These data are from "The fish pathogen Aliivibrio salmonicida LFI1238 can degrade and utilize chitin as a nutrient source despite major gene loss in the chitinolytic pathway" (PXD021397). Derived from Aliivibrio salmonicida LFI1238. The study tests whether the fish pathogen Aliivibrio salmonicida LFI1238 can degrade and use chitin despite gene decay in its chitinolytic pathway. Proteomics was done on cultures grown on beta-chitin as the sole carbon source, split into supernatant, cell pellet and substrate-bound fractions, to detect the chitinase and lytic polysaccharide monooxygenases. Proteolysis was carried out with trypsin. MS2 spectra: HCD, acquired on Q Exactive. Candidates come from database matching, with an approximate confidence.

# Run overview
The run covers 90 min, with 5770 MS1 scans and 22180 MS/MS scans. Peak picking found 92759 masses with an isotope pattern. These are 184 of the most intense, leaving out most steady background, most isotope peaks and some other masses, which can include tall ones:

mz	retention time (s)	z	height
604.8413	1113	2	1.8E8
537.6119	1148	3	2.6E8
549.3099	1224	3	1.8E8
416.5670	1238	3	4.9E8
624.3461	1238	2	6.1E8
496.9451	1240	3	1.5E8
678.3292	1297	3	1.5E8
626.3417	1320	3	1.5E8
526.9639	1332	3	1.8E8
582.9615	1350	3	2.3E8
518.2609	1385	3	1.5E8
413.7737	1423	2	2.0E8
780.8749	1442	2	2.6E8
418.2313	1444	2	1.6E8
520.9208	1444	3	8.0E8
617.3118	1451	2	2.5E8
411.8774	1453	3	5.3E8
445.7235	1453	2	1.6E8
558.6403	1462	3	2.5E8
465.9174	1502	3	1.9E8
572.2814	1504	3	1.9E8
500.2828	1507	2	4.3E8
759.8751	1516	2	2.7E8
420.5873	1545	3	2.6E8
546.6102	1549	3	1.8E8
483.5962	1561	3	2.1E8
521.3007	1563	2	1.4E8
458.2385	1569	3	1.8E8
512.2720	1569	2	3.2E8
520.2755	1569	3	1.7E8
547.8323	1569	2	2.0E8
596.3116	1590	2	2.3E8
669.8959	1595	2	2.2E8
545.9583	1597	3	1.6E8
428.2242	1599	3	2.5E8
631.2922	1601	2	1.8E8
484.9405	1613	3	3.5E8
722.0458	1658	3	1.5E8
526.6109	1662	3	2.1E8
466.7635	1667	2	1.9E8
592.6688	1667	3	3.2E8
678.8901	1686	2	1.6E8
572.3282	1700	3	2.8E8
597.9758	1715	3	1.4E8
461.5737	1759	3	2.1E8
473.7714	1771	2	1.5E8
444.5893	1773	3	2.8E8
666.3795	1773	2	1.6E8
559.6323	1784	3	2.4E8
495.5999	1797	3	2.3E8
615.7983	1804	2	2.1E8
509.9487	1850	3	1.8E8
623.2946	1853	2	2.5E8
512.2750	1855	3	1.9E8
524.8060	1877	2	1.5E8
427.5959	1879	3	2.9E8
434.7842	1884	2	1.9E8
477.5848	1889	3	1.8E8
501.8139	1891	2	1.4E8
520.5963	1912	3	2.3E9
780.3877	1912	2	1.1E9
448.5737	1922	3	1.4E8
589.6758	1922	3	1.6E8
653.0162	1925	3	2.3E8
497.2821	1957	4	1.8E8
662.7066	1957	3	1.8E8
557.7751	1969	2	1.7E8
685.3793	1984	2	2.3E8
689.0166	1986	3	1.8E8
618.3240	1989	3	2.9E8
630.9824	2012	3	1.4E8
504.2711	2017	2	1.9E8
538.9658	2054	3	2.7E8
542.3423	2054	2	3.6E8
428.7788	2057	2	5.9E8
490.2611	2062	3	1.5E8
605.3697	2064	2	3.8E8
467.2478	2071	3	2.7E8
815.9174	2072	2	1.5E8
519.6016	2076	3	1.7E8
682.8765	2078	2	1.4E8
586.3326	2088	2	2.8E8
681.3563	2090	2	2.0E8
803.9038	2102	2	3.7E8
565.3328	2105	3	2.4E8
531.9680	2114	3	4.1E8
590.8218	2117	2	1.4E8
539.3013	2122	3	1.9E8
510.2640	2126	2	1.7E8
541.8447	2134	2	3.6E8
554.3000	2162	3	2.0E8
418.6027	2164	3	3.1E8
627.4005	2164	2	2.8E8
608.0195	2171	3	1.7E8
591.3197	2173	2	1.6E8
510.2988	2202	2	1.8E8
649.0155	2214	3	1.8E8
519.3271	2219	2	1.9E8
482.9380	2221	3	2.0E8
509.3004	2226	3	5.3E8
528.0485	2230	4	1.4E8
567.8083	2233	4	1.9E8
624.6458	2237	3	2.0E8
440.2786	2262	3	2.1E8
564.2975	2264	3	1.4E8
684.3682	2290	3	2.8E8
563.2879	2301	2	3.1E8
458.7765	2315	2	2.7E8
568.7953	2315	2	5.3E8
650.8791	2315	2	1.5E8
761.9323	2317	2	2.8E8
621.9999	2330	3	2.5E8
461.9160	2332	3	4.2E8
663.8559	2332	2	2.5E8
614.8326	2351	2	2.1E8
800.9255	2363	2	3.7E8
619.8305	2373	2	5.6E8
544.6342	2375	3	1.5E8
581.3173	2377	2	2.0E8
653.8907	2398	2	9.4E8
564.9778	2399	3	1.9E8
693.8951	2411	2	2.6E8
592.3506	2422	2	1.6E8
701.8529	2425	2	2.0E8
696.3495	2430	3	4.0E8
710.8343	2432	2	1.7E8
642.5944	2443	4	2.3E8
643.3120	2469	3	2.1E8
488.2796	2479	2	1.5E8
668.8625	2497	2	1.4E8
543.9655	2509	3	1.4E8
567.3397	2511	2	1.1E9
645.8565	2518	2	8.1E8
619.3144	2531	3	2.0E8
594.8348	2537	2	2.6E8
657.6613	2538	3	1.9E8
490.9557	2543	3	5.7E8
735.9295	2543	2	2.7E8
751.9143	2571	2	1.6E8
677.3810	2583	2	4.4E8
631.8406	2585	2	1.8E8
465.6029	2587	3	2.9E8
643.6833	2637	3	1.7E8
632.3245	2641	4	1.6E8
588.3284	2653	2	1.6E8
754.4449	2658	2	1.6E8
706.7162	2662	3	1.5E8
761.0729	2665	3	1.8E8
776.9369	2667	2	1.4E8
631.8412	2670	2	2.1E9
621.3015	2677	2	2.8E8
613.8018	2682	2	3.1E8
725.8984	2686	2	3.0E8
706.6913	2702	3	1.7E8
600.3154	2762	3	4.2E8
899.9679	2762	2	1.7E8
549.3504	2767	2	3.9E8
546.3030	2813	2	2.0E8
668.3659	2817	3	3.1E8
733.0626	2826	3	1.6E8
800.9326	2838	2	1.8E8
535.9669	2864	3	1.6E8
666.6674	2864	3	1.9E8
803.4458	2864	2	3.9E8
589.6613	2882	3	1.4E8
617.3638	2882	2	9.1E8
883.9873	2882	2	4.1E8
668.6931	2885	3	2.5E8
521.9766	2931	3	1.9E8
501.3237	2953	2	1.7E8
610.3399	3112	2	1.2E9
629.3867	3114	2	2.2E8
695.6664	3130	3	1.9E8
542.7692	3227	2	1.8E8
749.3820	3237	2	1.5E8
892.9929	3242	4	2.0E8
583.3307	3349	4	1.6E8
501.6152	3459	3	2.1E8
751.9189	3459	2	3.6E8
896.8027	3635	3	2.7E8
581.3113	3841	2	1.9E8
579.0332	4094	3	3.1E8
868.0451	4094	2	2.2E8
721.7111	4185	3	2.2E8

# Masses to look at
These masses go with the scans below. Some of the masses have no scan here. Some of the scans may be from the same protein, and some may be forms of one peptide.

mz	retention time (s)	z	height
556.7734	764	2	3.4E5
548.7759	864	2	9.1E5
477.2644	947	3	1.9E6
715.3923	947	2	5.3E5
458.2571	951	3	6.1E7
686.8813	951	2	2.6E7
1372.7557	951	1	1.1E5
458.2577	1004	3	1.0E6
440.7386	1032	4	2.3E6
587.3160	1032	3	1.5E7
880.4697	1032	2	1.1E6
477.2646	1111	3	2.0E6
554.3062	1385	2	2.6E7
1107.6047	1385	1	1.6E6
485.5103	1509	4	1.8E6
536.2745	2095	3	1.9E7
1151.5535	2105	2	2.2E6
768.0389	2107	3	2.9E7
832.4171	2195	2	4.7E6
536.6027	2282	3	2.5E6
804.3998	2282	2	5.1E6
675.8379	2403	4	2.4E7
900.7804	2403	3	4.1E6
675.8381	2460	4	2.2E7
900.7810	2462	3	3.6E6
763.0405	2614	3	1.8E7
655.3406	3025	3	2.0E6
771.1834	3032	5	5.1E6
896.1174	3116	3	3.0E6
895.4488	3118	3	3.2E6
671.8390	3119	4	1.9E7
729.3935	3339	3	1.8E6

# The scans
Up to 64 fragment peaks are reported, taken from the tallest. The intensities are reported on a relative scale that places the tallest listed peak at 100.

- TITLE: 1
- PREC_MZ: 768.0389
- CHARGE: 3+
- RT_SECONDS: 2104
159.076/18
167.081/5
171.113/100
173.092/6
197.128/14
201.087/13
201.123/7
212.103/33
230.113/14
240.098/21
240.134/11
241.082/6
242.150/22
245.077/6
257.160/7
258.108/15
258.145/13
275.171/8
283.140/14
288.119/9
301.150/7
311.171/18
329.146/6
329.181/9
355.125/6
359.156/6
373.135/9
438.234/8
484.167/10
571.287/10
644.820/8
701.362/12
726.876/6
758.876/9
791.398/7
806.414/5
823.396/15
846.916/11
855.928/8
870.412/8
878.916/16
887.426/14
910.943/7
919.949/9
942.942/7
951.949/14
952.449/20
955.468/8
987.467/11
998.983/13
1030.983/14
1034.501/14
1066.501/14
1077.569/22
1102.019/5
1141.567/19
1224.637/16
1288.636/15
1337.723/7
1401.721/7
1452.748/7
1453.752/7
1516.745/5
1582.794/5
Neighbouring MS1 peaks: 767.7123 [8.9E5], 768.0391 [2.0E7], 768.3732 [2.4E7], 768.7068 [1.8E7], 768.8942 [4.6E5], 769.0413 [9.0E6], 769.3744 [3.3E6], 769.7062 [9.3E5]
Peak labels:
  159.076 int(AS)
  171.113 b2
  173.092 int(AE-CO)
  201.087 int(AE)
  212.103 int(AAS-H2O)
  230.113 int(AAS)
  240.098 int(EQ-H2O)
  242.150 b3
  245.077 int(ED)
  257.160 y2-H2O
  258.108 int(EQ)
  258.145 y2-NH3
  275.171 y2
  288.119 int(SAE)
  301.150 int(AASA)
  311.171 b4-H2O
  329.146 int(AEQ)
  329.181 b4
  355.125 int(QED-H2O)
  359.156 int(ASAE)
  373.135 int(QED)
  438.234 y3
  571.287 y9++
  644.820 y10++
  701.362 y11++
  726.876 y12-CH4SO++
  758.876 y12++
  791.398 y13-CH4SO++
  806.414 y6-CH4SO
  823.396 y13++
  870.412 y6
  878.916 y14-NH3++
  887.426 y14++
  919.949 y15-CH4SO++
  942.942 y15-H2O++
  951.949 y15++
  952.449 y15++ 13C
  955.468 y16-CH4SO++
  987.467 y16++
  998.983 y17-CH4SO++
  1030.983 y17++
  1034.501 y18-CH4SO++
  1066.501 y18++
  1077.569 y9-CH4SO
  1102.019 y19++
  1141.567 y9
  1224.637 y10-CH4SO
  1288.636 y10
  1337.723 y11-CH4SO
  1401.721 y11
  1452.748 y12-CH4SO
  1453.752 y12-CH4SO 13C
  1516.745 y12
Assignment: VAASAEQEDLFGTIREM(+15.99)YQK
Reliability: 99%
Other possibilities: none found

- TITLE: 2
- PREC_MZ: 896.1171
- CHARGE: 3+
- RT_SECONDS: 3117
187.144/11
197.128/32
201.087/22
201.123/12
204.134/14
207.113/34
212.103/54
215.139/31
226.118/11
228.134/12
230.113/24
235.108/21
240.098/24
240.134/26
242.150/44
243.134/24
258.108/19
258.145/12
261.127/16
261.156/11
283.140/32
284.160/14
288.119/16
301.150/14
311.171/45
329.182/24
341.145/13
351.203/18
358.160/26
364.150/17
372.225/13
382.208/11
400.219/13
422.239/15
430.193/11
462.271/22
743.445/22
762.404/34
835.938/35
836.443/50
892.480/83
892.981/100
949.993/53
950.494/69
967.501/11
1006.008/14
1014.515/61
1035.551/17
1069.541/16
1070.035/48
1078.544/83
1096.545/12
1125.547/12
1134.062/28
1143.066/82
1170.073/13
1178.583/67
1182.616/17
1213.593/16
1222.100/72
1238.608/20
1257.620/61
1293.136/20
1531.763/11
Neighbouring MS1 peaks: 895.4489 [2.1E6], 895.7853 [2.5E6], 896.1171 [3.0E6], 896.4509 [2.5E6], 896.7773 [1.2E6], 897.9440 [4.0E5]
Peak labels:
  187.144 int(TI-CO)
  197.128 int(TI-H2O)
  201.087 int(AE)
  212.103 int(AAS-H2O)
  215.139 int(TI)
  230.113 int(AAS)
  240.098 int(EQ-H2O)
  242.150 b3
  243.134 int(LE)
  258.108 int(EQ)
  288.119 int(SAE)
  301.150 int(AASA)
  311.171 b4-H2O
  329.182 b4
  358.160 int(EDL)
  372.225 a5
  382.208 b5-H2O
  400.219 b5
  762.404 y12++
  835.938 y13++
  836.443 y13++ 13C
  892.480 y14++
  892.981 y14++ 13C
  949.993 y15++
  950.494 y15++ 13C
  967.501 y7
  1006.008 y16-NH3++
  1014.515 y16++
  1069.541 y17-H2O++
  1070.035 y17-NH3++
  1078.544 y17++
  1096.545 y8
  1125.547 b20-H2O++
  1134.062 y18-H2O++
  1143.066 y18++
  1170.073 y19-NH3++
  1178.583 y19++
  1213.593 y20-NH3++
  1222.100 y20++
  1257.620 y21++
  1293.136 y22++
Assignment: VAASAEQEDLFGTIREMYQKLER picked at isotope +2
Reliability: 99%
Other possibilities: none found

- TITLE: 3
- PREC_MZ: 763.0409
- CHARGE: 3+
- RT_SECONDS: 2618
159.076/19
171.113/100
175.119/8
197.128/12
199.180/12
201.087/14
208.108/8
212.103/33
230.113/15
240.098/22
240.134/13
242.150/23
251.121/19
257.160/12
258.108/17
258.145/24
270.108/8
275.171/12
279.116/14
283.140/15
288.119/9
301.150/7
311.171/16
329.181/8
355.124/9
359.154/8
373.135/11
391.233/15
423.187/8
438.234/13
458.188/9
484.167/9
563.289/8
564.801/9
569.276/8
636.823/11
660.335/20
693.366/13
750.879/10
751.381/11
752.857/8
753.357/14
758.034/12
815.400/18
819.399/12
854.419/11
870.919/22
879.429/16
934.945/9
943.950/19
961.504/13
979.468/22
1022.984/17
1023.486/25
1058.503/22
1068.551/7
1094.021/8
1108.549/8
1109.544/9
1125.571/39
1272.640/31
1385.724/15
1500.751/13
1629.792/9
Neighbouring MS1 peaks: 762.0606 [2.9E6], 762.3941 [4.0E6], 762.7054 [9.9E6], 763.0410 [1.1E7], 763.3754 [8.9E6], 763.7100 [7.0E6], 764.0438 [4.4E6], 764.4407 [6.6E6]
Peak labels:
  159.076 int(AS)
  171.113 b2
  201.087 int(AE)
  212.103 int(AAS-H2O)
  230.113 int(AAS)
  240.098 int(EQ-H2O)
  242.150 b3
  257.160 y2-H2O
  258.108 int(EQ)
  258.145 y2-NH3
  270.108 int(SAE-H2O)
  275.171 y2
  288.119 int(SAE)
  301.150 int(AASA)
  311.171 b4-H2O
  329.181 b4
  355.124 int(QED-H2O)
  359.154 int(ASAE)
  373.135 int(QED)
  438.234 y3
  458.188 int(AEQE)
  563.289 y9++
  569.276 y4
  636.823 y10++
  693.366 y11++
  750.879 y12++
  751.381 y12++ 13C
  815.400 y13++
  854.419 y6
  870.919 y14-NH3++
  879.429 y14++
  934.945 y15-H2O++
  943.950 y15++
  979.468 y16++
  1022.984 y17++
  1023.486 y17++ 13C
  1058.503 y18++
  1068.551 y8
  1094.021 y19++
  1108.549 y9-NH3
  1109.544 y9-NH3 13C
  1125.571 y9
  1272.640 y10
  1385.724 y11
  1500.751 y12
  1629.792 y13
Assignment: VAASAEQEDLFGTIREMYQK picked at isotope +1
Reliability: 99%
Other possibilities: none found

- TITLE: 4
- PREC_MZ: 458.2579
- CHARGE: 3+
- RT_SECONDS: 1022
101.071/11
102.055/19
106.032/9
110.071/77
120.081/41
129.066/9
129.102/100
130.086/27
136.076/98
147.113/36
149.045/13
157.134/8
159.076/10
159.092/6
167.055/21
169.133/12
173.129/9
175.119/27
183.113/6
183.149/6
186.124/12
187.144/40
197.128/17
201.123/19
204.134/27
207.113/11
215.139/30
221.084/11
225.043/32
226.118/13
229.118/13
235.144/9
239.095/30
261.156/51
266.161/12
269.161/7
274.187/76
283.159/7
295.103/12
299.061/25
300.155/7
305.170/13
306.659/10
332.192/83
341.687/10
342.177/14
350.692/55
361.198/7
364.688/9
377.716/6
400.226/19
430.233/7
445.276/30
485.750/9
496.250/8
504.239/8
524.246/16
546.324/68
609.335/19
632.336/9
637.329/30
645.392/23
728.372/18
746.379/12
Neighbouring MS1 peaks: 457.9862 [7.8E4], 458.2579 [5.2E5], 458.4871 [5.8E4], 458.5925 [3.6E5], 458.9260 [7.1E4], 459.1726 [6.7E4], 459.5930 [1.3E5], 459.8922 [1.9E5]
Peak labels:
  102.055 immonium E
  110.071 immonium H
  129.102 y1-H2O
  130.086 y1-NH3
  136.076 immonium Y
  147.113 y1
  186.124 y2-H2O
  204.134 y2
  261.156 y3
  266.161 b2
  283.159 b5++
  300.155 int(VEA)
  332.192 y4
  364.688 b6++
  445.276 y5
  546.324 y6
  645.392 y7
  728.372 b6
Assignment: HKVEAYVTIAGGK
Reliability: 99%
Other possibilities: none found

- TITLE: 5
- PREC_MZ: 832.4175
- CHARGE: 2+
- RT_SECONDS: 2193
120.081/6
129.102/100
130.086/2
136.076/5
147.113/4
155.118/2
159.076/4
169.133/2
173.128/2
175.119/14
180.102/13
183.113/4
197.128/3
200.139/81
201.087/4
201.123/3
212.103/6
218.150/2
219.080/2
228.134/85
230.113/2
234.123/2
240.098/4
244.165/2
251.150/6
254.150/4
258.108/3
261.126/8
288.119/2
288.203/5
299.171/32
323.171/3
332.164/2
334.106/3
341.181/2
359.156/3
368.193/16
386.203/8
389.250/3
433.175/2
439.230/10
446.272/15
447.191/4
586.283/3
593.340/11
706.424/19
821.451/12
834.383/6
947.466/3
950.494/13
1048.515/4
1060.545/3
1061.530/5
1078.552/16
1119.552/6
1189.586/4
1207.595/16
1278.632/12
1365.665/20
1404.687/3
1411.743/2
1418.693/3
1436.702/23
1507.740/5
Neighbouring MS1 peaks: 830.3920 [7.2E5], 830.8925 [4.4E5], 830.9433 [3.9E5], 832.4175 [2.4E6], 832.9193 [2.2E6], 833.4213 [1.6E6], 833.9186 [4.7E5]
Peak labels:
  120.081 immonium F
  129.102 a1
  159.076 int(AS)
  175.119 y1
  200.139 a2
  201.087 int(AE)
  212.103 int(AAS-H2O)
  228.134 b2
  230.113 int(AAS)
  240.098 int(EQ-H2O)
  258.108 int(EQ)
  288.119 int(SAE)
  288.203 y2
  299.171 b3
  359.156 int(ASAE)
  368.193 b4-H2O
  386.203 b4
  389.250 y3
  439.230 b5-H2O
  446.272 y4
  586.283 b6
  593.340 y5
  706.424 y6
  821.451 y7
  950.494 y8
  1060.545 y9-H2O
  1061.530 y9-NH3
  1078.552 y9
  1189.586 y10-H2O
  1207.595 y10
  1278.632 y11
  1365.665 y12
  1418.693 y13-H2O
  1436.702 y13
  1507.740 y14
Assignment: (+57.02)-VAASAEQEDLFGTIR
Reliability: 85%
Other possibilities: something else - 15%

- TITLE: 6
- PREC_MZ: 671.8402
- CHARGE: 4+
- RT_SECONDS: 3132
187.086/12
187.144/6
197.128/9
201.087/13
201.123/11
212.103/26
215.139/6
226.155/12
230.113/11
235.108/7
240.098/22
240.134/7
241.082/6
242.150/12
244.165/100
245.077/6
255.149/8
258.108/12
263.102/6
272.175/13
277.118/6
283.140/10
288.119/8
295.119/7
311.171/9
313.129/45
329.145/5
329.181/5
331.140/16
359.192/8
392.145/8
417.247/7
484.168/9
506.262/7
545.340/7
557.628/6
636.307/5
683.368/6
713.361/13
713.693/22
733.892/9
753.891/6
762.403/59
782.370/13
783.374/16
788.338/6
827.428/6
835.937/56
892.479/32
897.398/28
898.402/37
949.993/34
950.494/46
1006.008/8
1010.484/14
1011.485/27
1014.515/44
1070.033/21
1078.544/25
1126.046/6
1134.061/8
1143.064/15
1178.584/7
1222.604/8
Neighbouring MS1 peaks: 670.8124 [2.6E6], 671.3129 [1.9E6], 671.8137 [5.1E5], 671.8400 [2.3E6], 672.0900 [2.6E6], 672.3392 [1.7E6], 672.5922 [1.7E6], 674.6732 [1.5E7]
Compared with scan 1, the neutral mass is about 382.24 Da heavier. Recurring here: scan 1's b3 and b4. Shifted by that mass, divided by the ion's charge: scan 1's y9++ to 762.403 (y12++ here), y10++ to 835.937 (y13++ here), y11++ to 892.479 (y14++ here), y12++ to 949.993 (y15++ here), y13++ to 1014.515 (y16++ here).
Peak labels:
  187.144 int(TI-CO)
  197.128 int(TI-H2O)
  201.087 int(AE)
  212.103 int(AAS-H2O)
  215.139 int(TI)
  230.113 int(AAS)
  240.098 int(EQ-H2O)
  242.150 b3
  245.077 int(ED)
  258.108 int(EQ)
  288.119 int(SAE)
  311.171 b4-H2O
  329.145 int(AEQ)
  329.181 b4
  417.247 y3
  545.340 y4
  557.628 y13+++
  683.368 y10++
  733.892 y11++
  753.891 y12-NH3++
  762.403 y12++
  827.428 y13-NH3++
  835.937 y13++
  892.479 y14++
  949.993 y15++
  950.494 y15++ 13C
  1006.008 y16-NH3++
  1014.515 y16++
  1070.033 y17-NH3++
  1078.544 y17++
  1126.046 b20-NH3++
  1134.061 y18-H2O++
  1143.064 y18++
  1178.584 y19++
Assignment: VAASAEQEDLFGTIREMYQKLER
Reliability: 99%
Other possibilities: none found

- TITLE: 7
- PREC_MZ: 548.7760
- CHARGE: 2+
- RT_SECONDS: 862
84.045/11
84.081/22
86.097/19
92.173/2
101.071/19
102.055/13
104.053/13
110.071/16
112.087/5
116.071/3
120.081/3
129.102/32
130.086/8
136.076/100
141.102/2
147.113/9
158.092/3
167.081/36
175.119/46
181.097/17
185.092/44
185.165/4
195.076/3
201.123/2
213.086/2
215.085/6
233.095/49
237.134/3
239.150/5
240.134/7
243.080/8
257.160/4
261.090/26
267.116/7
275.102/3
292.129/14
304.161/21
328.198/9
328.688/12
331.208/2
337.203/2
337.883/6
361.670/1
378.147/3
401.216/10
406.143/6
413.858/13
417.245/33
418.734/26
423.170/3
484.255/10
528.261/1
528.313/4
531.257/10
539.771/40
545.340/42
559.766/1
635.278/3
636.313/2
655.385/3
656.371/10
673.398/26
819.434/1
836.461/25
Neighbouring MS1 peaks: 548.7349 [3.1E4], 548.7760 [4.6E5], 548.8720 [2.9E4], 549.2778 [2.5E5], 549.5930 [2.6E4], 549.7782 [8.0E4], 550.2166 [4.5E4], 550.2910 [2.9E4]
Peak labels:
  84.045 immonium E-H2O
  84.081 immonium K-NH3
  86.097 immonium L/I
  101.071 immonium Q
  102.055 a1
  104.053 immonium M
  112.087 immonium R-NH3
  136.076 immonium Y
  158.092 y1-NH3
  175.119 y1
  233.095 a2
  243.080 b2-H2O
  257.160 int(QK)
  261.090 b2
  292.129 int(YQ)
  304.161 y2
  328.198 y5-H2O++
  328.688 y5-NH3++
  337.203 y5++
  406.143 b3-H2O
  417.245 y3
  418.734 y6++
  423.170 int(MYQ)
  484.255 y7++
  528.313 y4-NH3
  539.771 p-H2O++
  545.340 y4
  655.385 y5-H2O
  656.371 y5-NH3
  673.398 y5
  819.434 y6-NH3
  836.461 y6
Assignment: EMYQKLER
Reliability: 99%
Other possibilities: none found

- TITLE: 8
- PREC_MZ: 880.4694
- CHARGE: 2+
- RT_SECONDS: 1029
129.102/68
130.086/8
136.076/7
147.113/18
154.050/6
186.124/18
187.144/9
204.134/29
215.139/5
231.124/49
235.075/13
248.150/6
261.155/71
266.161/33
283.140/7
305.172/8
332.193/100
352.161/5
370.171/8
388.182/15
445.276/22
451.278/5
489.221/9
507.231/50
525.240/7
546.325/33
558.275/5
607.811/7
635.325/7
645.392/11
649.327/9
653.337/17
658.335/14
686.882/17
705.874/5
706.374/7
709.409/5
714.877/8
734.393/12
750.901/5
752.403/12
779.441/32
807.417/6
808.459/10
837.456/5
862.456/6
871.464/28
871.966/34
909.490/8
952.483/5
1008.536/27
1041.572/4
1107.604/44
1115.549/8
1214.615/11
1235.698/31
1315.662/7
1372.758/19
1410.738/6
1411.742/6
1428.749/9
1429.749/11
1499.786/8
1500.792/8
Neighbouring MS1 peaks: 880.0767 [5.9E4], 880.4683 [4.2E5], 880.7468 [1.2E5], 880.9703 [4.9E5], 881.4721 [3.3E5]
Relative to scan 4, the neutral mass is about 387.17 Da heavier. The peaks in common include scan 4's y1, y2, y3, y4, y5, y6 and y7. Shifted by that mass, divided by the ion's charge: scan 4's b2 to 653.337 (b6 here), b6 to 1115.549 (b10 here), b6++ to 558.275 (b10++ here).
Peak labels:
  129.102 y1-H2O
  130.086 y1-NH3
  136.076 immonium Y
  147.113 y1
  186.124 y2-H2O
  187.144 int(TI-CO)
  204.134 y2
  215.139 int(TI)
  261.155 y3
  266.161 int(KH)
  332.193 y4
  370.171 b4-H2O
  388.182 b4
  445.276 y5
  451.278 int(GKHK)
  507.231 b5-H2O
  525.240 b5
  546.325 y6
  558.275 b10++
  607.811 b11++
  635.325 b6-H2O
  645.392 y7
  649.327 b12-H2O++
  653.337 b6
  658.335 b12++
  686.882 y13++
  705.874 b13-H2O++
  706.374 b13-H2O++ 13C
  714.877 b13++
  734.393 b7-H2O
  752.403 b7
  779.441 y15++
  807.417 b16++
  808.459 y8
  871.464 p-H2O++
  871.966 p-H2O++ 13C
  952.483 b9
  1008.536 y10
  1107.604 y11
  1115.549 b10
  1214.615 b11
  1235.698 y12
  1315.662 b12
  1372.758 y13
  1410.738 b13-H2O
  1411.742 b13-H2O 13C
  1428.749 b13
  1429.749 b13 13C
  1499.786 b14
  1500.792 b14 13C
Assignment: SN(+0.98)GKHKVEAYVTIAGGK
Reliability: 98%
Other possibilities: none found

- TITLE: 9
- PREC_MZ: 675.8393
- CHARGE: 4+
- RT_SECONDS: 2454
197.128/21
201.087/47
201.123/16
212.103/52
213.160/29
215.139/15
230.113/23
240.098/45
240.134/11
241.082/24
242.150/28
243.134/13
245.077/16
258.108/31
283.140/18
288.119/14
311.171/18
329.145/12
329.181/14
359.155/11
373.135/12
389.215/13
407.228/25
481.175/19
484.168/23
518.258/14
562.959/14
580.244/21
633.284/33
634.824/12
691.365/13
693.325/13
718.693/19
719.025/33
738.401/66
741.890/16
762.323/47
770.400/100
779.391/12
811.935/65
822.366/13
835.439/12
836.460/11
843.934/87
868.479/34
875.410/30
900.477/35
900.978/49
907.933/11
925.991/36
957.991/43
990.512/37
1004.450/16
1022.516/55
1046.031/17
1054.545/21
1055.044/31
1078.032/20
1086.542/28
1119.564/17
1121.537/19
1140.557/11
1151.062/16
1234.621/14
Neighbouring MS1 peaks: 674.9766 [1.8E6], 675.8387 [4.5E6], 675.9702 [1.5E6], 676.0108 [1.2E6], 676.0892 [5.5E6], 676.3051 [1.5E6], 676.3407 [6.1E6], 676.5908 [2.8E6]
Relative to scan 6, this peptide measures about 16.00 Da heavier. The peaks in common include that scan's b3 and b4. Moved by the same mass, divided by the ion's charge: scan 6's y10++ to 691.365, y11++ to 741.890, y12++ to 770.400, y13++ to 843.934, y13+++ to 562.959.
Peak labels:
  212.103 int(AAS-H2O)
  230.113 int(AAS)
  242.150 b3
  288.119 int(SAE)
  311.171 b4-H2O
  329.145 int(AEQ)
  329.181 b4
  359.155 int(ASAE)
  373.135 int(QED)
  562.959 y13+++
  634.824 y9++
  691.365 y10++
  738.401 y12-CH4SO++
  741.890 y11++
  770.400 y12++
  811.935 y13-CH4SO++
  836.460 y6
  843.934 y13++
  868.479 y14-CH4SO++
  900.477 y14++
  900.978 y14++ 13C
  925.991 y15-CH4SO++
  957.991 y15++
  990.512 y16-CH4SO++
  1022.516 y16++
  1054.545 y17-CH4SO++
  1055.044 y17-CH4SO++ 13C
  1078.032 y17-NH3++
  1086.542 y17++
  1151.062 y18++
Assignment: VAASAEQEDLFGTIREM(+15.99)YQKLER
Reliability: 99%
Other possibilities: none found

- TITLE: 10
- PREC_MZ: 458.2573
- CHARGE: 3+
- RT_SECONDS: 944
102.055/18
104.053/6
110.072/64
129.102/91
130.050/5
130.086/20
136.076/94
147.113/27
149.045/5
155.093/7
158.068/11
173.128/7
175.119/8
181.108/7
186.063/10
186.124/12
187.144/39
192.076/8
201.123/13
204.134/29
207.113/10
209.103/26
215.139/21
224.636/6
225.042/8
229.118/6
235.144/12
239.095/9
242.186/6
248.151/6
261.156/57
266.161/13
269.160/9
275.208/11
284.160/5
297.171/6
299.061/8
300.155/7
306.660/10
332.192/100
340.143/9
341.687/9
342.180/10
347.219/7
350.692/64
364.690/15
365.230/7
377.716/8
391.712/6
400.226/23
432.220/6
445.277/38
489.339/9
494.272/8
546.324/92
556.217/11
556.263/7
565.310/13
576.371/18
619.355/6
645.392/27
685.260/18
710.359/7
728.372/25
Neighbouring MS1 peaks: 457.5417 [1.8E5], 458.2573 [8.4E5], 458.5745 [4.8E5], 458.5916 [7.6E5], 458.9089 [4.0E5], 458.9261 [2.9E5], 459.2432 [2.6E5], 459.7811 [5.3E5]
The same precursor as scan 4. Recurring here: scan 4's b6++, y1, y2, y3, y4, y5, y6 and y7.
Peak labels:
  102.055 immonium E
  110.072 immonium H
  129.102 y1-H2O
  130.086 y1-NH3
  136.076 immonium Y
  147.113 y1
  173.128 int(VT-CO)
  186.124 y2-H2O
  187.144 int(TI-CO)
  201.123 int(VT)
  204.134 y2
  215.139 int(TI)
  229.118 int(VE)
  248.151 b2-H2O
  261.156 y3
  266.161 b2
  300.155 int(VEA)
  332.192 y4
  347.219 b3-H2O
  364.690 b6++
  365.230 b3
  445.277 y5
  494.272 b4
  546.324 y6
  565.310 b5
  645.392 y7
  710.359 b6-H2O
  728.372 b6
Assignment: HKVEAYVTIAGGK
Reliability: 99%
Other possibilities: none found

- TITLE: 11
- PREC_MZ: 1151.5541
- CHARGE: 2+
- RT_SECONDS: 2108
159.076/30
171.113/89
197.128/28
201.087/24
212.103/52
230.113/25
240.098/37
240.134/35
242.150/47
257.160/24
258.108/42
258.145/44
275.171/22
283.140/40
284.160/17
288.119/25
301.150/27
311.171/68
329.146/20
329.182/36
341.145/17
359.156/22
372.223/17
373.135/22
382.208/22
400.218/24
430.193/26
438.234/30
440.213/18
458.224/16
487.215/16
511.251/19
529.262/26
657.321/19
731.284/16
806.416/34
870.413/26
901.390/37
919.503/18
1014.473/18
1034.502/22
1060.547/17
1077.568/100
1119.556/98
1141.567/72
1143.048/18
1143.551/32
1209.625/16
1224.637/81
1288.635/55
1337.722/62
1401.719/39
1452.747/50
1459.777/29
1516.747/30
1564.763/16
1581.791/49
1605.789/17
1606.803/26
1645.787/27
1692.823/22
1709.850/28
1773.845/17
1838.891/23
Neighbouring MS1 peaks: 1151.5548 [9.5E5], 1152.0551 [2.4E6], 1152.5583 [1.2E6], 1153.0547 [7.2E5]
Same neutral mass as scan 1, in a different charge state and at about the same time. Shared peaks include scan 1's b4, y2, y3, y6, y9, y10, y11 and y12.
Peak labels:
  171.113 b2
  212.103 int(AAS-H2O)
  230.113 int(AAS)
  242.150 b3
  257.160 y2-H2O
  258.145 y2-NH3
  275.171 y2
  288.119 int(SAE)
  301.150 int(AASA)
  311.171 b4-H2O
  329.146 int(AEQ)
  329.182 b4
  359.156 int(ASAE)
  372.223 a5
  373.135 int(QED)
  382.208 b5-H2O
  400.218 b5
  438.234 y3
  511.251 b6-H2O
  529.262 b6
  657.321 b7
  806.416 y6-CH4SO
  870.413 y6
  901.390 b9
  919.503 y7-CH4SO
  1014.473 b10
  1077.568 y9-CH4SO
  1119.556 p-CH4SO++
  1141.567 y9
  1143.048 p-NH3++
  1143.551 p-NH3++ 13C
  1224.637 y10-CH4SO
  1288.635 y10
  1337.722 y11-CH4SO
  1401.719 y11
  1452.747 y12-CH4SO
  1516.747 y12
  1581.791 y13-CH4SO
  1645.787 y13
  1709.850 y14-CH4SO
  1773.845 y14
  1838.891 y15-CH4SO
Assignment: VAASAEQEDLFGTIREM(+15.99)YQK
Reliability: 99%
Other possibilities: none found

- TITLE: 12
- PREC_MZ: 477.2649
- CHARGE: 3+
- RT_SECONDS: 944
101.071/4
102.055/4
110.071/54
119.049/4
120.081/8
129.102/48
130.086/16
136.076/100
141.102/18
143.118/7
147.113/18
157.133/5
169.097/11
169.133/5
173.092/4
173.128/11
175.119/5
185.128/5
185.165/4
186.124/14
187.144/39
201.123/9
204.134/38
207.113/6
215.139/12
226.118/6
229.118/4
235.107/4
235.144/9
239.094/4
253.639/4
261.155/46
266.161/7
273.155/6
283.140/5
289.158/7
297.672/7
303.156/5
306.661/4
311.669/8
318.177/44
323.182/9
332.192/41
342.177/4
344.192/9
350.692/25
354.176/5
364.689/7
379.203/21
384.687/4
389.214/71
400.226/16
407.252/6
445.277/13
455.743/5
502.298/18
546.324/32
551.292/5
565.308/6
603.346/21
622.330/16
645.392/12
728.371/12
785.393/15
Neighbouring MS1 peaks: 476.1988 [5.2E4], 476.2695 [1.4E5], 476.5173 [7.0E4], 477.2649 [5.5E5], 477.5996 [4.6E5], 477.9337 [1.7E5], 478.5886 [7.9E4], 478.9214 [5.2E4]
Peak labels:
  102.055 immonium E
  110.071 immonium H
  129.102 y1-H2O
  130.086 y1-NH3
  136.076 immonium Y
  147.113 y1
  157.133 int(IA-CO)
  173.128 int(VT-CO)
  185.128 int(IA)
  186.124 y2-H2O
  187.144 int(TI-CO)
  201.123 int(VT)
  204.134 y2
  207.113 int(AY-CO)
  215.139 int(TI)
  229.118 int(VE)
  235.107 int(AY)
  261.155 y3
  303.156 b5-NH3++
  311.669 b5++
  323.182 b2
  332.192 y4
  384.687 b6-NH3++
  445.277 y5
  546.324 y6
  551.292 b4
  622.330 b5
  645.392 y7
  785.393 b6
Assignment: HK(+57.02)VEAYVTIAGGK
Reliability: 30%
Other possibilities: (+57.02)-HKVEAYVTIAGGK - 20%; H(+57.02)KVEAYVTIAGGK - 15%; something else - 35%

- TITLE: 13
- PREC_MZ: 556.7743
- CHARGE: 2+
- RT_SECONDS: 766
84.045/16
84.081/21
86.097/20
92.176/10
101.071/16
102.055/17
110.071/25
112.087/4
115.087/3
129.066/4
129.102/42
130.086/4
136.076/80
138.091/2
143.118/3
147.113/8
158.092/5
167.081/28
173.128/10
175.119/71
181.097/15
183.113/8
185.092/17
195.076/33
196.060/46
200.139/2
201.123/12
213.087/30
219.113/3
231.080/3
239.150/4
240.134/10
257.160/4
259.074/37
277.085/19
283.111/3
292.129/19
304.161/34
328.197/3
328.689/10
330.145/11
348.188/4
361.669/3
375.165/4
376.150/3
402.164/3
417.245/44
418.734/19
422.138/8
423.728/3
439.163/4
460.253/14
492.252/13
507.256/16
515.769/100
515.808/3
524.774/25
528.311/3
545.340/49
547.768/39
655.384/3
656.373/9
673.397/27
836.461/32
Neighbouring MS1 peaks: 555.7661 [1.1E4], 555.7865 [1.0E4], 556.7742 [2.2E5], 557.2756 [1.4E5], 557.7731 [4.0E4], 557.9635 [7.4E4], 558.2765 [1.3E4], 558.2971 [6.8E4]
Compared with scan 7, the neutral mass is about 16.00 Da heavier. The peaks in common include that scan's y1, y2, y3, y4, y5, y6 and y6++. Moved by the same mass, divided by the ion's charge: scan 7's b2 to 277.085, y7++ to 492.252.
Peak labels:
  84.045 immonium E-H2O
  84.081 immonium K-NH3
  86.097 immonium L/I
  101.071 immonium Q
  102.055 a1
  112.087 immonium R-NH3
  136.076 immonium Y
  158.092 y1-NH3
  175.119 y1
  213.087 b2-CH4SO
  257.160 int(QK)
  259.074 b2-H2O
  277.085 b2
  292.129 int(YQ)
  304.161 y2
  328.197 y5-H2O++
  328.689 y5-NH3++
  376.150 b3-CH4SO
  417.245 y3
  418.734 y6++
  422.138 b3-H2O
  439.163 int(M(+15.99)YQ)
  460.253 y7-CH4SO++
  492.252 y7++
  524.774 p-CH4SO++
  528.311 y4-NH3
  545.340 y4
  547.768 p-H2O++
  655.384 y5-H2O
  656.373 y5-NH3
  673.397 y5
  836.461 y6
Assignment: EM(+15.99)YQKLER
Reliability: 99%
Other possibilities: none found

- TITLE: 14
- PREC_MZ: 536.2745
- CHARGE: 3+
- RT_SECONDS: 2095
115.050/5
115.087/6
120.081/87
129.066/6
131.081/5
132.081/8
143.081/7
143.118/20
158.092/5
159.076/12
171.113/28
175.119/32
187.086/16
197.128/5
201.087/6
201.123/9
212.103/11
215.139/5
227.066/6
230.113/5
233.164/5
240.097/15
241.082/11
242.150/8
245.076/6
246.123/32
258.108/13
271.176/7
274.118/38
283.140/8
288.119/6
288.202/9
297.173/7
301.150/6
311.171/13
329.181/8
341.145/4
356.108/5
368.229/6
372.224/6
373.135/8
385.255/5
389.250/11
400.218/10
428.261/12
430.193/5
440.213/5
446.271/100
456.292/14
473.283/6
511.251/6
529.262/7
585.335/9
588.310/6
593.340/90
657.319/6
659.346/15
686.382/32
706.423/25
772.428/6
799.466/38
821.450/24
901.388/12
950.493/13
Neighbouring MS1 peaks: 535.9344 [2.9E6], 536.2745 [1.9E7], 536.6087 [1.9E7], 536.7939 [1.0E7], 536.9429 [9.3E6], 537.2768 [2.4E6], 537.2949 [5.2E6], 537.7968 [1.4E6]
Relative to scan 5, this peptide measures about 57.02 Da lighter. The peaks in common include scan 5's y1, y2, y3, y4, y5, y6, y7 and y8. Shifted by that mass: scan 5's b2 to 171.113, b3 to 242.150, b4 to 329.181, b6 to 529.262.
Peak labels:
  115.087 int(AA-CO)
  120.081 immonium F
  131.081 int(AS-CO)
  143.081 int(AA)
  143.118 a2
  158.092 y1-NH3
  159.076 int(AS)
  171.113 b2
  175.119 y1
  197.128 int(TI-H2O)
  201.087 int(AE)
  212.103 int(AAS-H2O)
  215.139 int(TI)
  227.066 int(ED-H2O)
  230.113 int(AAS)
  240.097 int(EQ-H2O)
  242.150 b3
  245.076 int(ED)
  258.108 int(EQ)
  271.176 y2-NH3
  288.119 int(SAE)
  288.202 y2
  297.173 y5++
  301.150 int(AASA)
  311.171 b4-H2O
  329.181 b4
  372.224 y3-NH3
  373.135 int(QED)
  389.250 y3
  400.218 b5
  428.261 y4-H2O
  446.271 y4
  511.251 b6-H2O
  529.262 b6
  593.340 y5
  657.319 b7
  706.423 y6
  821.450 y7
  901.388 b9
  950.493 y8
Assignment: VAASAEQEDLFGTIR
Reliability: 99%
Other possibilities: none found
Probable co-eluting peptide: SWLTEAPLR, 2+, precursor 536.80. Ions: b2 274.118, y3 385.255, y4 456.292, y5 585.335, y6 686.382, y7 799.466

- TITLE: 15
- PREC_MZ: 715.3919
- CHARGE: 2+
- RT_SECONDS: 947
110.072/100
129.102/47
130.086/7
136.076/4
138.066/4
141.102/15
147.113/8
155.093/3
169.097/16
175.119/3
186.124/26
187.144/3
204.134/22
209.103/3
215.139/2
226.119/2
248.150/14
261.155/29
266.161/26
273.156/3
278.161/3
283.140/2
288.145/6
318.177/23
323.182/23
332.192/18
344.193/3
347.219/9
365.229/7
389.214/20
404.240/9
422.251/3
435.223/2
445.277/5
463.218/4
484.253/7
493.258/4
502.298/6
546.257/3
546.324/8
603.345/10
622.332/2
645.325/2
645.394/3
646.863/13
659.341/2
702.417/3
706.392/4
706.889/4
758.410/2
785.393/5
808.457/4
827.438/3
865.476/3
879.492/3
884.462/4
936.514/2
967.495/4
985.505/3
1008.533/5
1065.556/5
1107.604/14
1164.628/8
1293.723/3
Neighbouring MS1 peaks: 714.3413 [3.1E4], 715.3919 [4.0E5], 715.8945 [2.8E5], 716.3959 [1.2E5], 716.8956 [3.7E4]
Peak labels:
  110.072 immonium H
  129.102 y1-H2O
  130.086 y1-NH3
  136.076 immonium Y
  147.113 y1
  186.124 y2-H2O
  187.144 int(TI-CO)
  204.134 y2
  215.139 int(TI)
  261.155 y3
  323.182 b2
  332.192 y4
  404.240 b3-H2O
  422.251 b3
  435.223 int(AYVT)
  445.277 y5
  463.218 int(VEAY)
  484.253 b8-H2O++
  493.258 b8++
  546.324 y6
  622.332 b5
  645.394 y7
  646.863 y12++
  706.392 p-H2O++
  706.889 p-H2O++ 13C
  785.393 b6
  808.457 y8
  879.492 y9
  884.462 b7
  967.495 b8-H2O
  985.505 b8
  1008.533 y10
  1107.604 y11
Assignment: HK(+57.02)VEAYVTIAGGK
Reliability: 50%
Other possibilities: HKVE(+57.02)AYVTIAGGK - 20%; something else - 30%

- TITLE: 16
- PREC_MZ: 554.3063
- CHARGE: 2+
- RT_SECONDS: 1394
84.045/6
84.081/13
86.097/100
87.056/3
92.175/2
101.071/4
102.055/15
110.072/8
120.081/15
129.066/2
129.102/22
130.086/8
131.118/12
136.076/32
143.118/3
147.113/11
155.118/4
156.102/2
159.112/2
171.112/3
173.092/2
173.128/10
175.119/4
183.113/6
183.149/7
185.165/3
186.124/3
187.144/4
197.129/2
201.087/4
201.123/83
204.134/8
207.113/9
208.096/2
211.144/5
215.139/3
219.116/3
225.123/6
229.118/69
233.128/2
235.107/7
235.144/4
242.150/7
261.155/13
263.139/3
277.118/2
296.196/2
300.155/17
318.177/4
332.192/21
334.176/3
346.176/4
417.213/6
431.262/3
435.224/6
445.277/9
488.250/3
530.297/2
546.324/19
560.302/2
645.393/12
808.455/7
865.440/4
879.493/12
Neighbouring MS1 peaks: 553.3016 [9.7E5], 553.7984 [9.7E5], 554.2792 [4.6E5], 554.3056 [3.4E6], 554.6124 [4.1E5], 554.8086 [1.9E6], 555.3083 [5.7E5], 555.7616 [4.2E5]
Against scan 10, the neutral mass is about 265.15 Da lighter. The peaks in common include scan 10's y1, y2, y3, y4, y5, y6 and y7. Moved by the same mass: that scan's b4 to 229.118 (b2 here), b5 to 300.155 (b3 here).
Peak labels:
  84.045 immonium E-H2O
  84.081 immonium K-NH3
  86.097 immonium L/I
  101.071 int(AG-CO)
  102.055 immonium E
  129.066 int(AG)
  129.102 y1-H2O
  130.086 y1-NH3
  136.076 immonium Y
  147.113 y1
  173.092 int(EA-CO)
  186.124 y2-H2O
  187.144 int(TI-CO)
  197.129 int(TI-H2O)
  201.087 int(EA)
  201.123 a2
  204.134 y2
  207.113 int(AY-CO)
  215.139 int(TI)
  229.118 b2
  235.107 int(AY)
  235.144 int(YV-CO)
  242.150 int(IAG)
  261.155 y3
  263.139 int(YV)
  300.155 b3
  332.192 y4
  334.176 int(AYV)
  435.224 int(AYVT)
  445.277 y5
  546.324 y6
  645.393 y7
  808.455 y8
  879.493 y9
Assignment: VEAYVTIAGGK
Reliability: 99%
Other possibilities: none found

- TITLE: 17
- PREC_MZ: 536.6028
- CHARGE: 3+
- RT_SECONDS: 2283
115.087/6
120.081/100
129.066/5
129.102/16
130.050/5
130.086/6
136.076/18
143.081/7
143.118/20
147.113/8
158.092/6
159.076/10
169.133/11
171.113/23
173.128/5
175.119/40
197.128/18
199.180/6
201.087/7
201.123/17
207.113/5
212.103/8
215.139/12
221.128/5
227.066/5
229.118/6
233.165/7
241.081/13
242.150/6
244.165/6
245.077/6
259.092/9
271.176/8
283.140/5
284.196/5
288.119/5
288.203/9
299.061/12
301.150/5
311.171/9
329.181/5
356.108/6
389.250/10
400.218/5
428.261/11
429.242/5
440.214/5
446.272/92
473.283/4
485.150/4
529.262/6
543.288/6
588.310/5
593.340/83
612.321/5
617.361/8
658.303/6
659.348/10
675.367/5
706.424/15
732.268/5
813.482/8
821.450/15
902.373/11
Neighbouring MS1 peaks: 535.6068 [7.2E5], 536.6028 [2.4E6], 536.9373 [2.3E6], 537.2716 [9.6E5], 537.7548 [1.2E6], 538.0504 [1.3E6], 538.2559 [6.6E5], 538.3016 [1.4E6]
Against scan 14, this peptide measures about 0.98 Da heavier. Shared peaks include scan 14's b6, y1, y2, y3, y4, y5, y6 and y7. Moved by the same mass: that scan's b7 to 658.303, b9 to 902.373.
Peak labels:
  115.087 int(AA-CO)
  120.081 immonium F
  143.081 int(AA)
  143.118 a2
  158.092 y1-NH3
  159.076 int(AS)
  171.113 b2
  175.119 y1
  197.128 int(TI-H2O)
  201.087 int(AE)
  201.123 int(DL-CO)
  215.139 int(TI)
  227.066 int(ED-H2O)
  229.118 int(DL)
  241.081 int(EQ(+0.98)-H2O)
  242.150 b3
  245.077 int(ED)
  259.092 int(EQ(+0.98))
  271.176 y2-NH3
  288.119 int(SAE)
  288.203 y2
  301.150 int(AASA)
  311.171 b4-H2O
  329.181 b4
  389.250 y3
  400.218 b5
  428.261 y4-H2O
  429.242 y4-NH3
  446.272 y4
  529.262 b6
  593.340 y5
  658.303 b7
  706.424 y6
  821.450 y7
  902.373 b9
Assignment: VAASAEQ(+0.98)EDLFGTIR
Reliability: 98%
Other possibilities: none found

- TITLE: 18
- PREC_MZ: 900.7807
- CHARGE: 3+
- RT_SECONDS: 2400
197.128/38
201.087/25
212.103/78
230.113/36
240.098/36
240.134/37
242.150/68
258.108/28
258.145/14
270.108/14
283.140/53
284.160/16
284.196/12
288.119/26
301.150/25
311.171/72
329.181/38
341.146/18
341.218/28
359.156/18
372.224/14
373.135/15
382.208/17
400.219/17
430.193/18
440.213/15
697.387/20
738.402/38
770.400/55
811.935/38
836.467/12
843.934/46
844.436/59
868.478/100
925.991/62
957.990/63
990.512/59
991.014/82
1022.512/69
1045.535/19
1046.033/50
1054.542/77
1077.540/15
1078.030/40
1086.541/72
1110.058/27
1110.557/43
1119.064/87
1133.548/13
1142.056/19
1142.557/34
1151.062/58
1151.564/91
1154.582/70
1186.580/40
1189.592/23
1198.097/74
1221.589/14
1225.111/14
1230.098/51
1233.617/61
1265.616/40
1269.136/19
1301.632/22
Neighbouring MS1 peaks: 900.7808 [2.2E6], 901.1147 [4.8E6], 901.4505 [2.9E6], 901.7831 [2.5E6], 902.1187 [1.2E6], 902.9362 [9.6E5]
The same neutral mass as scan 9, at another charge. Shared peaks include that scan's b4, y6, y12++, y13++, y15++, y16++, y17++ and y18++.
Peak labels:
  212.103 int(AAS-H2O)
  230.113 int(AAS)
  242.150 b3
  270.108 int(SAE-H2O)
  288.119 int(SAE)
  301.150 int(AASA)
  311.171 b4-H2O
  329.181 b4
  359.156 int(ASAE)
  372.224 a5
  373.135 int(QED)
  382.208 b5-H2O
  400.219 b5
  738.402 y12-CH4SO++
  770.400 y12++
  811.935 y13-CH4SO++
  836.467 y6
  843.934 y13++
  844.436 y13++ 13C
  925.991 y15-CH4SO++
  957.990 y15++
  990.512 y16-CH4SO++
  991.014 y16-CH4SO++ 13C
  1022.512 y16++
  1054.542 y17-CH4SO++
  1077.540 y17-H2O++
  1078.030 y17-NH3++
  1086.541 y17++
  1119.064 y18-CH4SO++
  1133.548 b20-H2O++
  1142.056 y18-H2O++
  1142.557 b20++
  1151.062 y18++
  1151.564 y18++ 13C
  1154.582 y19-CH4SO++
  1186.580 y19++
  1198.097 y20-CH4SO++
  1221.589 y20-NH3++
  1230.098 y20++
  1233.617 y21-CH4SO++
  1265.616 y21++
Assignment: VAASAEQEDLFGTIREM(+15.99)YQKLER
Reliability: 99%
Other possibilities: none found

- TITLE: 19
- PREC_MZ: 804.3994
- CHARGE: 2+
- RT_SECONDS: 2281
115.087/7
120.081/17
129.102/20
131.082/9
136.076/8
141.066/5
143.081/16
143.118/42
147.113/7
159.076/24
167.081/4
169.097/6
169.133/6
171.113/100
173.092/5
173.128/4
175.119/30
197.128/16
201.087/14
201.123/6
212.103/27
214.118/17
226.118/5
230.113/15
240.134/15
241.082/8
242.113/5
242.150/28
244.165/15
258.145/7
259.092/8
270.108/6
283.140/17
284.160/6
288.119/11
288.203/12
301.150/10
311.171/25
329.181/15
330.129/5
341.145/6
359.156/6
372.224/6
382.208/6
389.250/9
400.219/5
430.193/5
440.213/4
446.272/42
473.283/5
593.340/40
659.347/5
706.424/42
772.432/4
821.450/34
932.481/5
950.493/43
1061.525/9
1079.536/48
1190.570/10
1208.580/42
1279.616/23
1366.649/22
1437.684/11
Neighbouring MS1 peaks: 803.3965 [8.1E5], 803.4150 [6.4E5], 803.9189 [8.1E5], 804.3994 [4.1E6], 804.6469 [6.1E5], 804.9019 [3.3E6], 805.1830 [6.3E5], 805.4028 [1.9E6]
Same neutral mass as scan 17, at another charge and at about the same time. The peaks in common include scan 17's b5, y1, y2, y3, y4, y5, y6 and y7.
Peak labels:
  115.087 int(AA-CO)
  120.081 immonium F
  131.082 int(AS-CO)
  141.066 int(AS-H2O)
  143.081 int(AA)
  143.118 a2
  159.076 int(AS)
  171.113 b2
  173.092 int(AE-CO)
  175.119 y1
  201.087 int(AE)
  212.103 int(AAS-H2O)
  230.113 int(AAS)
  241.082 int(EQ(+0.98)-H2O)
  242.150 b3
  259.092 int(EQ(+0.98))
  270.108 int(SAE-H2O)
  288.119 int(SAE)
  288.203 y2
  301.150 int(AASA)
  311.171 b4-H2O
  329.181 b4
  330.129 int(AEQ(+0.98))
  359.156 int(ASAE)
  372.224 y3-NH3
  382.208 b5-H2O
  389.250 y3
  400.219 b5
  446.272 y4
  593.340 y5
  706.424 y6
  821.450 y7
  932.481 y8-H2O
  950.493 y8
  1061.525 y9-H2O
  1079.536 y9
  1190.570 y10-H2O
  1208.580 y10
  1279.616 y11
  1366.649 y12
  1437.684 y13
Assignment: VAASAEQ(+0.98)EDLFGTIR
Reliability: 99%
Other possibilities: none found

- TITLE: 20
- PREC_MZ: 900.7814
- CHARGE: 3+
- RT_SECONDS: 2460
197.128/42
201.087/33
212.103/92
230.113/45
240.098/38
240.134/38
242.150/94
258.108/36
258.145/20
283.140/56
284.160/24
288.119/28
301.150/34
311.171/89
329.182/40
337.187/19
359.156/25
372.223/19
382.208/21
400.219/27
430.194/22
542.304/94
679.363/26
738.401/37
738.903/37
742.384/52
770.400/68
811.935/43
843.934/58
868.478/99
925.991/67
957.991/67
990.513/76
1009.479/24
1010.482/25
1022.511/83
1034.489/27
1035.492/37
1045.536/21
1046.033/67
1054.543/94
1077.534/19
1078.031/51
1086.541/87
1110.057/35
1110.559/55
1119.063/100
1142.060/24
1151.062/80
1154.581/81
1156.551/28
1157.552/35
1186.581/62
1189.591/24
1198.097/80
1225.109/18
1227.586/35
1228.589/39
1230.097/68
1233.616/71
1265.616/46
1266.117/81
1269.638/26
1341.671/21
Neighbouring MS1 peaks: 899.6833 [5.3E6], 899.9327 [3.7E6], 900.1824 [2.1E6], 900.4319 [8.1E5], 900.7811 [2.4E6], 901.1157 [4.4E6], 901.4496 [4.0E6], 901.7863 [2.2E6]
Same precursor as scan 18. Recurring here: scan 18's y13++, y15++, y16++, y17++, y18++, y19++, y20++ and y21++.
Peak labels:
  212.103 int(AAS-H2O)
  230.113 int(AAS)
  242.150 b3
  288.119 int(SAE)
  301.150 int(AASA)
  311.171 b4-H2O
  329.182 b4
  359.156 int(ASAE)
  372.223 a5
  382.208 b5-H2O
  400.219 b5
  738.401 y12-CH4SO++
  738.903 y12-CH4SO++ 13C
  770.400 y12++
  811.935 y13-CH4SO++
  843.934 y13++
  925.991 y15-CH4SO++
  957.991 y15++
  990.513 y16-CH4SO++
  1022.511 y16++
  1054.543 y17-CH4SO++
  1077.534 y17-H2O++
  1078.031 y17-NH3++
  1086.541 y17++
  1119.063 y18-CH4SO++
  1142.060 y18-H2O++
  1151.062 y18++
  1154.581 y19-CH4SO++
  1186.581 y19++
  1198.097 y20-CH4SO++
  1230.097 y20++
  1233.616 y21-CH4SO++
  1265.616 y21++
  1266.117 y21++ 13C
Assignment: VAASAEQEDLFGTIREM(+15.99)YQKLER
Reliability: 90%
Other possibilities: none found
Probable co-eluting peptide: RAVEGTQYEC(+57.02)LQDTFTGPSLLAFSNEHPGAAAR, 4+, precursor 899.18. Ions: y6 542.304, y7 679.363, b7 742.384, y10 1009.479, b9 1034.489, y11 1156.551, y12 1227.586

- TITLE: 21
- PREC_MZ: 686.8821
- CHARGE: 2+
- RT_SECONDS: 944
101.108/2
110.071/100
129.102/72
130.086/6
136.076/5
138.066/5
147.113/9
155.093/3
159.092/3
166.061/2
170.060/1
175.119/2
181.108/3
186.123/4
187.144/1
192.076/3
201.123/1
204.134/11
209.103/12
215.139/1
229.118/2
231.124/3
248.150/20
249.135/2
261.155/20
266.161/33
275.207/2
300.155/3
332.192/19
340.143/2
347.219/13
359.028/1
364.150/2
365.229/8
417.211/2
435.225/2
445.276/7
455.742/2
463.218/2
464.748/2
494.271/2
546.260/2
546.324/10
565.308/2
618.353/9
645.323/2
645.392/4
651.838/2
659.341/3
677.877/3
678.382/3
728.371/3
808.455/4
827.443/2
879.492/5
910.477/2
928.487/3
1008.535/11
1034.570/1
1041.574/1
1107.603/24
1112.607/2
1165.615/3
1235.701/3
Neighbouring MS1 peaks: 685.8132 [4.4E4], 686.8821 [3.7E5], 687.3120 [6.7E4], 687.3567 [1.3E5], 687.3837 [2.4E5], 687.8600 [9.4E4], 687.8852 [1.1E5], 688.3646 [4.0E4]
Same neutral mass as scan 10, in a different charge state and at about the same time. Recurring here: that scan's b6, y1, y2, y3, y4, y5, y6 and y7.
Peak labels:
  101.108 immonium K
  110.071 immonium H
  129.102 y1-H2O
  130.086 y1-NH3
  136.076 immonium Y
  147.113 y1
  186.123 y2-H2O
  187.144 int(TI-CO)
  201.123 int(VT)
  204.134 y2
  215.139 int(TI)
  229.118 int(VE)
  248.150 b2-H2O
  249.135 b2-NH3
  261.155 y3
  266.161 b2
  300.155 int(VEA)
  332.192 y4
  347.219 b3-H2O
  364.150 int(EAY)
  365.229 b3
  435.225 int(AYVT)
  445.276 y5
  455.742 b8-H2O++
  463.218 int(VEAY)
  464.748 b8++
  494.271 b4
  546.324 y6
  565.308 b5
  618.353 y12++
  645.392 y7
  677.877 p-H2O++
  678.382 p-H2O++ 13C
  728.371 b6
  808.455 y8
  827.443 b7
  879.492 y9
  910.477 b8-H2O
  928.487 b8
  1008.535 y10
  1041.574 b9
  1107.603 y11
  1112.607 b10
  1235.701 y12
Assignment: HKVEAYVTIAGGK
Reliability: 99%
Other possibilities: none found

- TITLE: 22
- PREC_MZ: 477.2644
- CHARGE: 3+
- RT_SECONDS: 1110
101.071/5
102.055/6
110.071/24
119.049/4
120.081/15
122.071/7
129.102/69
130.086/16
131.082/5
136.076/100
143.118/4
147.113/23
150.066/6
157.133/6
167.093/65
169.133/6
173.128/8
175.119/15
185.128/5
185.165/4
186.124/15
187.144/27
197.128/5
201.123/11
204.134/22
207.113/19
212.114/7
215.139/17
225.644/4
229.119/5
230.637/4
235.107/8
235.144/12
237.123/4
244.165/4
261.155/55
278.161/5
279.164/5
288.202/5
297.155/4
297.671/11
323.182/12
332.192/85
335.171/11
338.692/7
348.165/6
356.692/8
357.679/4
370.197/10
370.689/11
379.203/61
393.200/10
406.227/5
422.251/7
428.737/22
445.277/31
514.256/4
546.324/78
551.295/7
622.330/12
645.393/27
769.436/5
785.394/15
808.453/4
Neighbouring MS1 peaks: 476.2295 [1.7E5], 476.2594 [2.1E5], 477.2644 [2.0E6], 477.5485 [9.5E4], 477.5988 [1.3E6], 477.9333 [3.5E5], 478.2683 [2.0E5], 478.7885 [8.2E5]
Peak labels:
  102.055 immonium E
  110.071 immonium H
  129.102 y1-H2O
  130.086 y1-NH3
  131.082 y3++
  136.076 immonium Y
  147.113 y1
  157.133 int(IA-CO)
  173.128 int(VT-CO)
  185.128 int(IA)
  186.124 y2-H2O
  187.144 int(TI-CO)
  197.128 int(TI-H2O)
  201.123 int(VT)
  204.134 y2
  207.113 int(AY-CO)
  215.139 int(TI)
  229.119 int(VE)
  235.107 int(AY)
  261.155 y3
  323.182 b2
  332.192 y4
  393.200 b6++
  422.251 b3
  445.277 y5
  546.324 y6
  551.295 b4
  622.330 b5
  645.393 y7
  785.394 b6
  808.453 y8
Assignment: HK(+57.02)VEAYVTIAGGK
Reliability: 35%
Other possibilities: (+57.02)-HKVEAYVTIAGGK - 25%; H(+57.02)KVEAYVTIAGGK - 15%; something else - 25%

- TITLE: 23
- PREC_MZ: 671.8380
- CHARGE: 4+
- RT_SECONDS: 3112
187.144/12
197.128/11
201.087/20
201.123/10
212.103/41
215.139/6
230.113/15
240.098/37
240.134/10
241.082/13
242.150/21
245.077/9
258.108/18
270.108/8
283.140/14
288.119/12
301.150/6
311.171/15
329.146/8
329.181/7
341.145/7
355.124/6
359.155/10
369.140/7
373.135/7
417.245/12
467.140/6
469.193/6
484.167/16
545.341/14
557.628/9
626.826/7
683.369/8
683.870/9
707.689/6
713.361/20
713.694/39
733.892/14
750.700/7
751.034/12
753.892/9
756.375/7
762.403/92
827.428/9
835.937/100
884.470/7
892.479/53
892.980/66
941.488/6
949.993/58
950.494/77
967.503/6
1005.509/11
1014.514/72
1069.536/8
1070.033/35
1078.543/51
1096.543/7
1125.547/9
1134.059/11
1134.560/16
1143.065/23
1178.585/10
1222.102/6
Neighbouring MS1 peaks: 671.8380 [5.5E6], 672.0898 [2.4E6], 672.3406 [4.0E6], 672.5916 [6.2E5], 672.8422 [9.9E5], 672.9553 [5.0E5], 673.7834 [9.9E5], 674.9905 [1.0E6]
The same precursor as scan 6 and at about the same time. Shared peaks include that scan's y13++, y13+++, y14++, y15++, y16++, y17++, y18++ and y19++.
Peak labels:
  187.144 int(TI-CO)
  197.128 int(TI-H2O)
  201.087 int(AE)
  212.103 int(AAS-H2O)
  215.139 int(TI)
  230.113 int(AAS)
  240.098 int(EQ-H2O)
  242.150 b3
  245.077 int(ED)
  258.108 int(EQ)
  270.108 int(SAE-H2O)
  288.119 int(SAE)
  301.150 int(AASA)
  311.171 b4-H2O
  329.146 int(AEQ)
  329.181 b4
  355.124 int(QED-H2O)
  359.155 int(ASAE)
  373.135 int(QED)
  417.245 y3
  545.341 y4
  557.628 y13+++
  626.826 y9++
  683.369 y10++
  683.870 y10++ 13C
  733.892 y11++
  753.892 y12-NH3++
  762.403 y12++
  827.428 y13-NH3++
  835.937 y13++
  892.479 y14++
  892.980 y14++ 13C
  941.488 y15-NH3++
  949.993 y15++
  950.494 y15++ 13C
  967.503 y7
  1005.509 y16-H2O++
  1014.514 y16++
  1069.536 y17-H2O++
  1070.033 y17-NH3++
  1078.543 y17++
  1096.543 y8
  1125.547 b20-H2O++
  1134.059 y18-H2O++
  1134.560 b20++
  1143.065 y18++
  1178.585 y19++
  1222.102 y20++
Assignment: VAASAEQEDLFGTIREMYQKLER
Reliability: 99%
Other possibilities: none found

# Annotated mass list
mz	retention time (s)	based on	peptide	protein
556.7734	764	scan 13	EM(+15.99)YQKLER	raiA
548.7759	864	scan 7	EMYQKLER	raiA
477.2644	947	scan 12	HK(+57.02)VEAYVTIAGGK (only a guess)	raiA, if the peptide is right
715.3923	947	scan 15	HK(+57.02)VEAYVTIAGGK (only a guess)	raiA, if the peptide is right
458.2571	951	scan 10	HKVEAYVTIAGGK	raiA
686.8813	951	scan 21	HKVEAYVTIAGGK	raiA
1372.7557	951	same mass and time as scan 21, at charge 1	HKVEAYVTIAGGK	raiA
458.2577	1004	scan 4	HKVEAYVTIAGGK	raiA
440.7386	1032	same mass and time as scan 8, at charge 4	SN(+0.98)GKHKVEAYVTIAGGK	raiA
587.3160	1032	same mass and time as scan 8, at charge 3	SN(+0.98)GKHKVEAYVTIAGGK	raiA
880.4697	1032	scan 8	SN(+0.98)GKHKVEAYVTIAGGK	raiA
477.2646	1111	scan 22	HK(+57.02)VEAYVTIAGGK (only a guess)	raiA, if the peptide is right
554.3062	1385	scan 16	VEAYVTIAGGK	raiA
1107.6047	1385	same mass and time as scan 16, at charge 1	VEAYVTIAGGK	raiA
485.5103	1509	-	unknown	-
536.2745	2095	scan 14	VAASAEQEDLFGTIR	raiA
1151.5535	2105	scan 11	VAASAEQEDLFGTIREM(+15.99)YQK	raiA
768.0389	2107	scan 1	VAASAEQEDLFGTIREM(+15.99)YQK	raiA
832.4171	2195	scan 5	(+57.02)-VAASAEQEDLFGTIR	raiA
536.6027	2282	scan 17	VAASAEQ(+0.98)EDLFGTIR	raiA
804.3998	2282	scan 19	VAASAEQ(+0.98)EDLFGTIR	raiA
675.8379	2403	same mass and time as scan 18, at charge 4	VAASAEQEDLFGTIREM(+15.99)YQKLER	raiA
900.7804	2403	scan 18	VAASAEQEDLFGTIREM(+15.99)YQKLER	raiA
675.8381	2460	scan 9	VAASAEQEDLFGTIREM(+15.99)YQKLER	raiA
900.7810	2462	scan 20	VAASAEQEDLFGTIREM(+15.99)YQKLER	raiA
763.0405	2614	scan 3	VAASAEQEDLFGTIREMYQK picked at isotope +1	raiA
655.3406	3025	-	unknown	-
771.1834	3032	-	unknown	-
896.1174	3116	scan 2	VAASAEQEDLFGTIREMYQKLER picked at isotope +2	raiA
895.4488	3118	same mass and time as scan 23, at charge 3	VAASAEQEDLFGTIREMYQKLER	raiA
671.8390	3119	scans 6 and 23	VAASAEQEDLFGTIREMYQKLER	raiA
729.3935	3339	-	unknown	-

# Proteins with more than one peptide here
- Scans 1, 2, 3, 4, 5, 6, 7, 8, 9, 10, 11, 13, 14, 16, 17, 18, 19, 20, 21 and 23: 7 peptides of Ribosome-associated inhibitor A (raiA, B6EGD2). These scans cover residues 46-85 of its 120 residues. Scans 12, 15 and 22 may belong here too.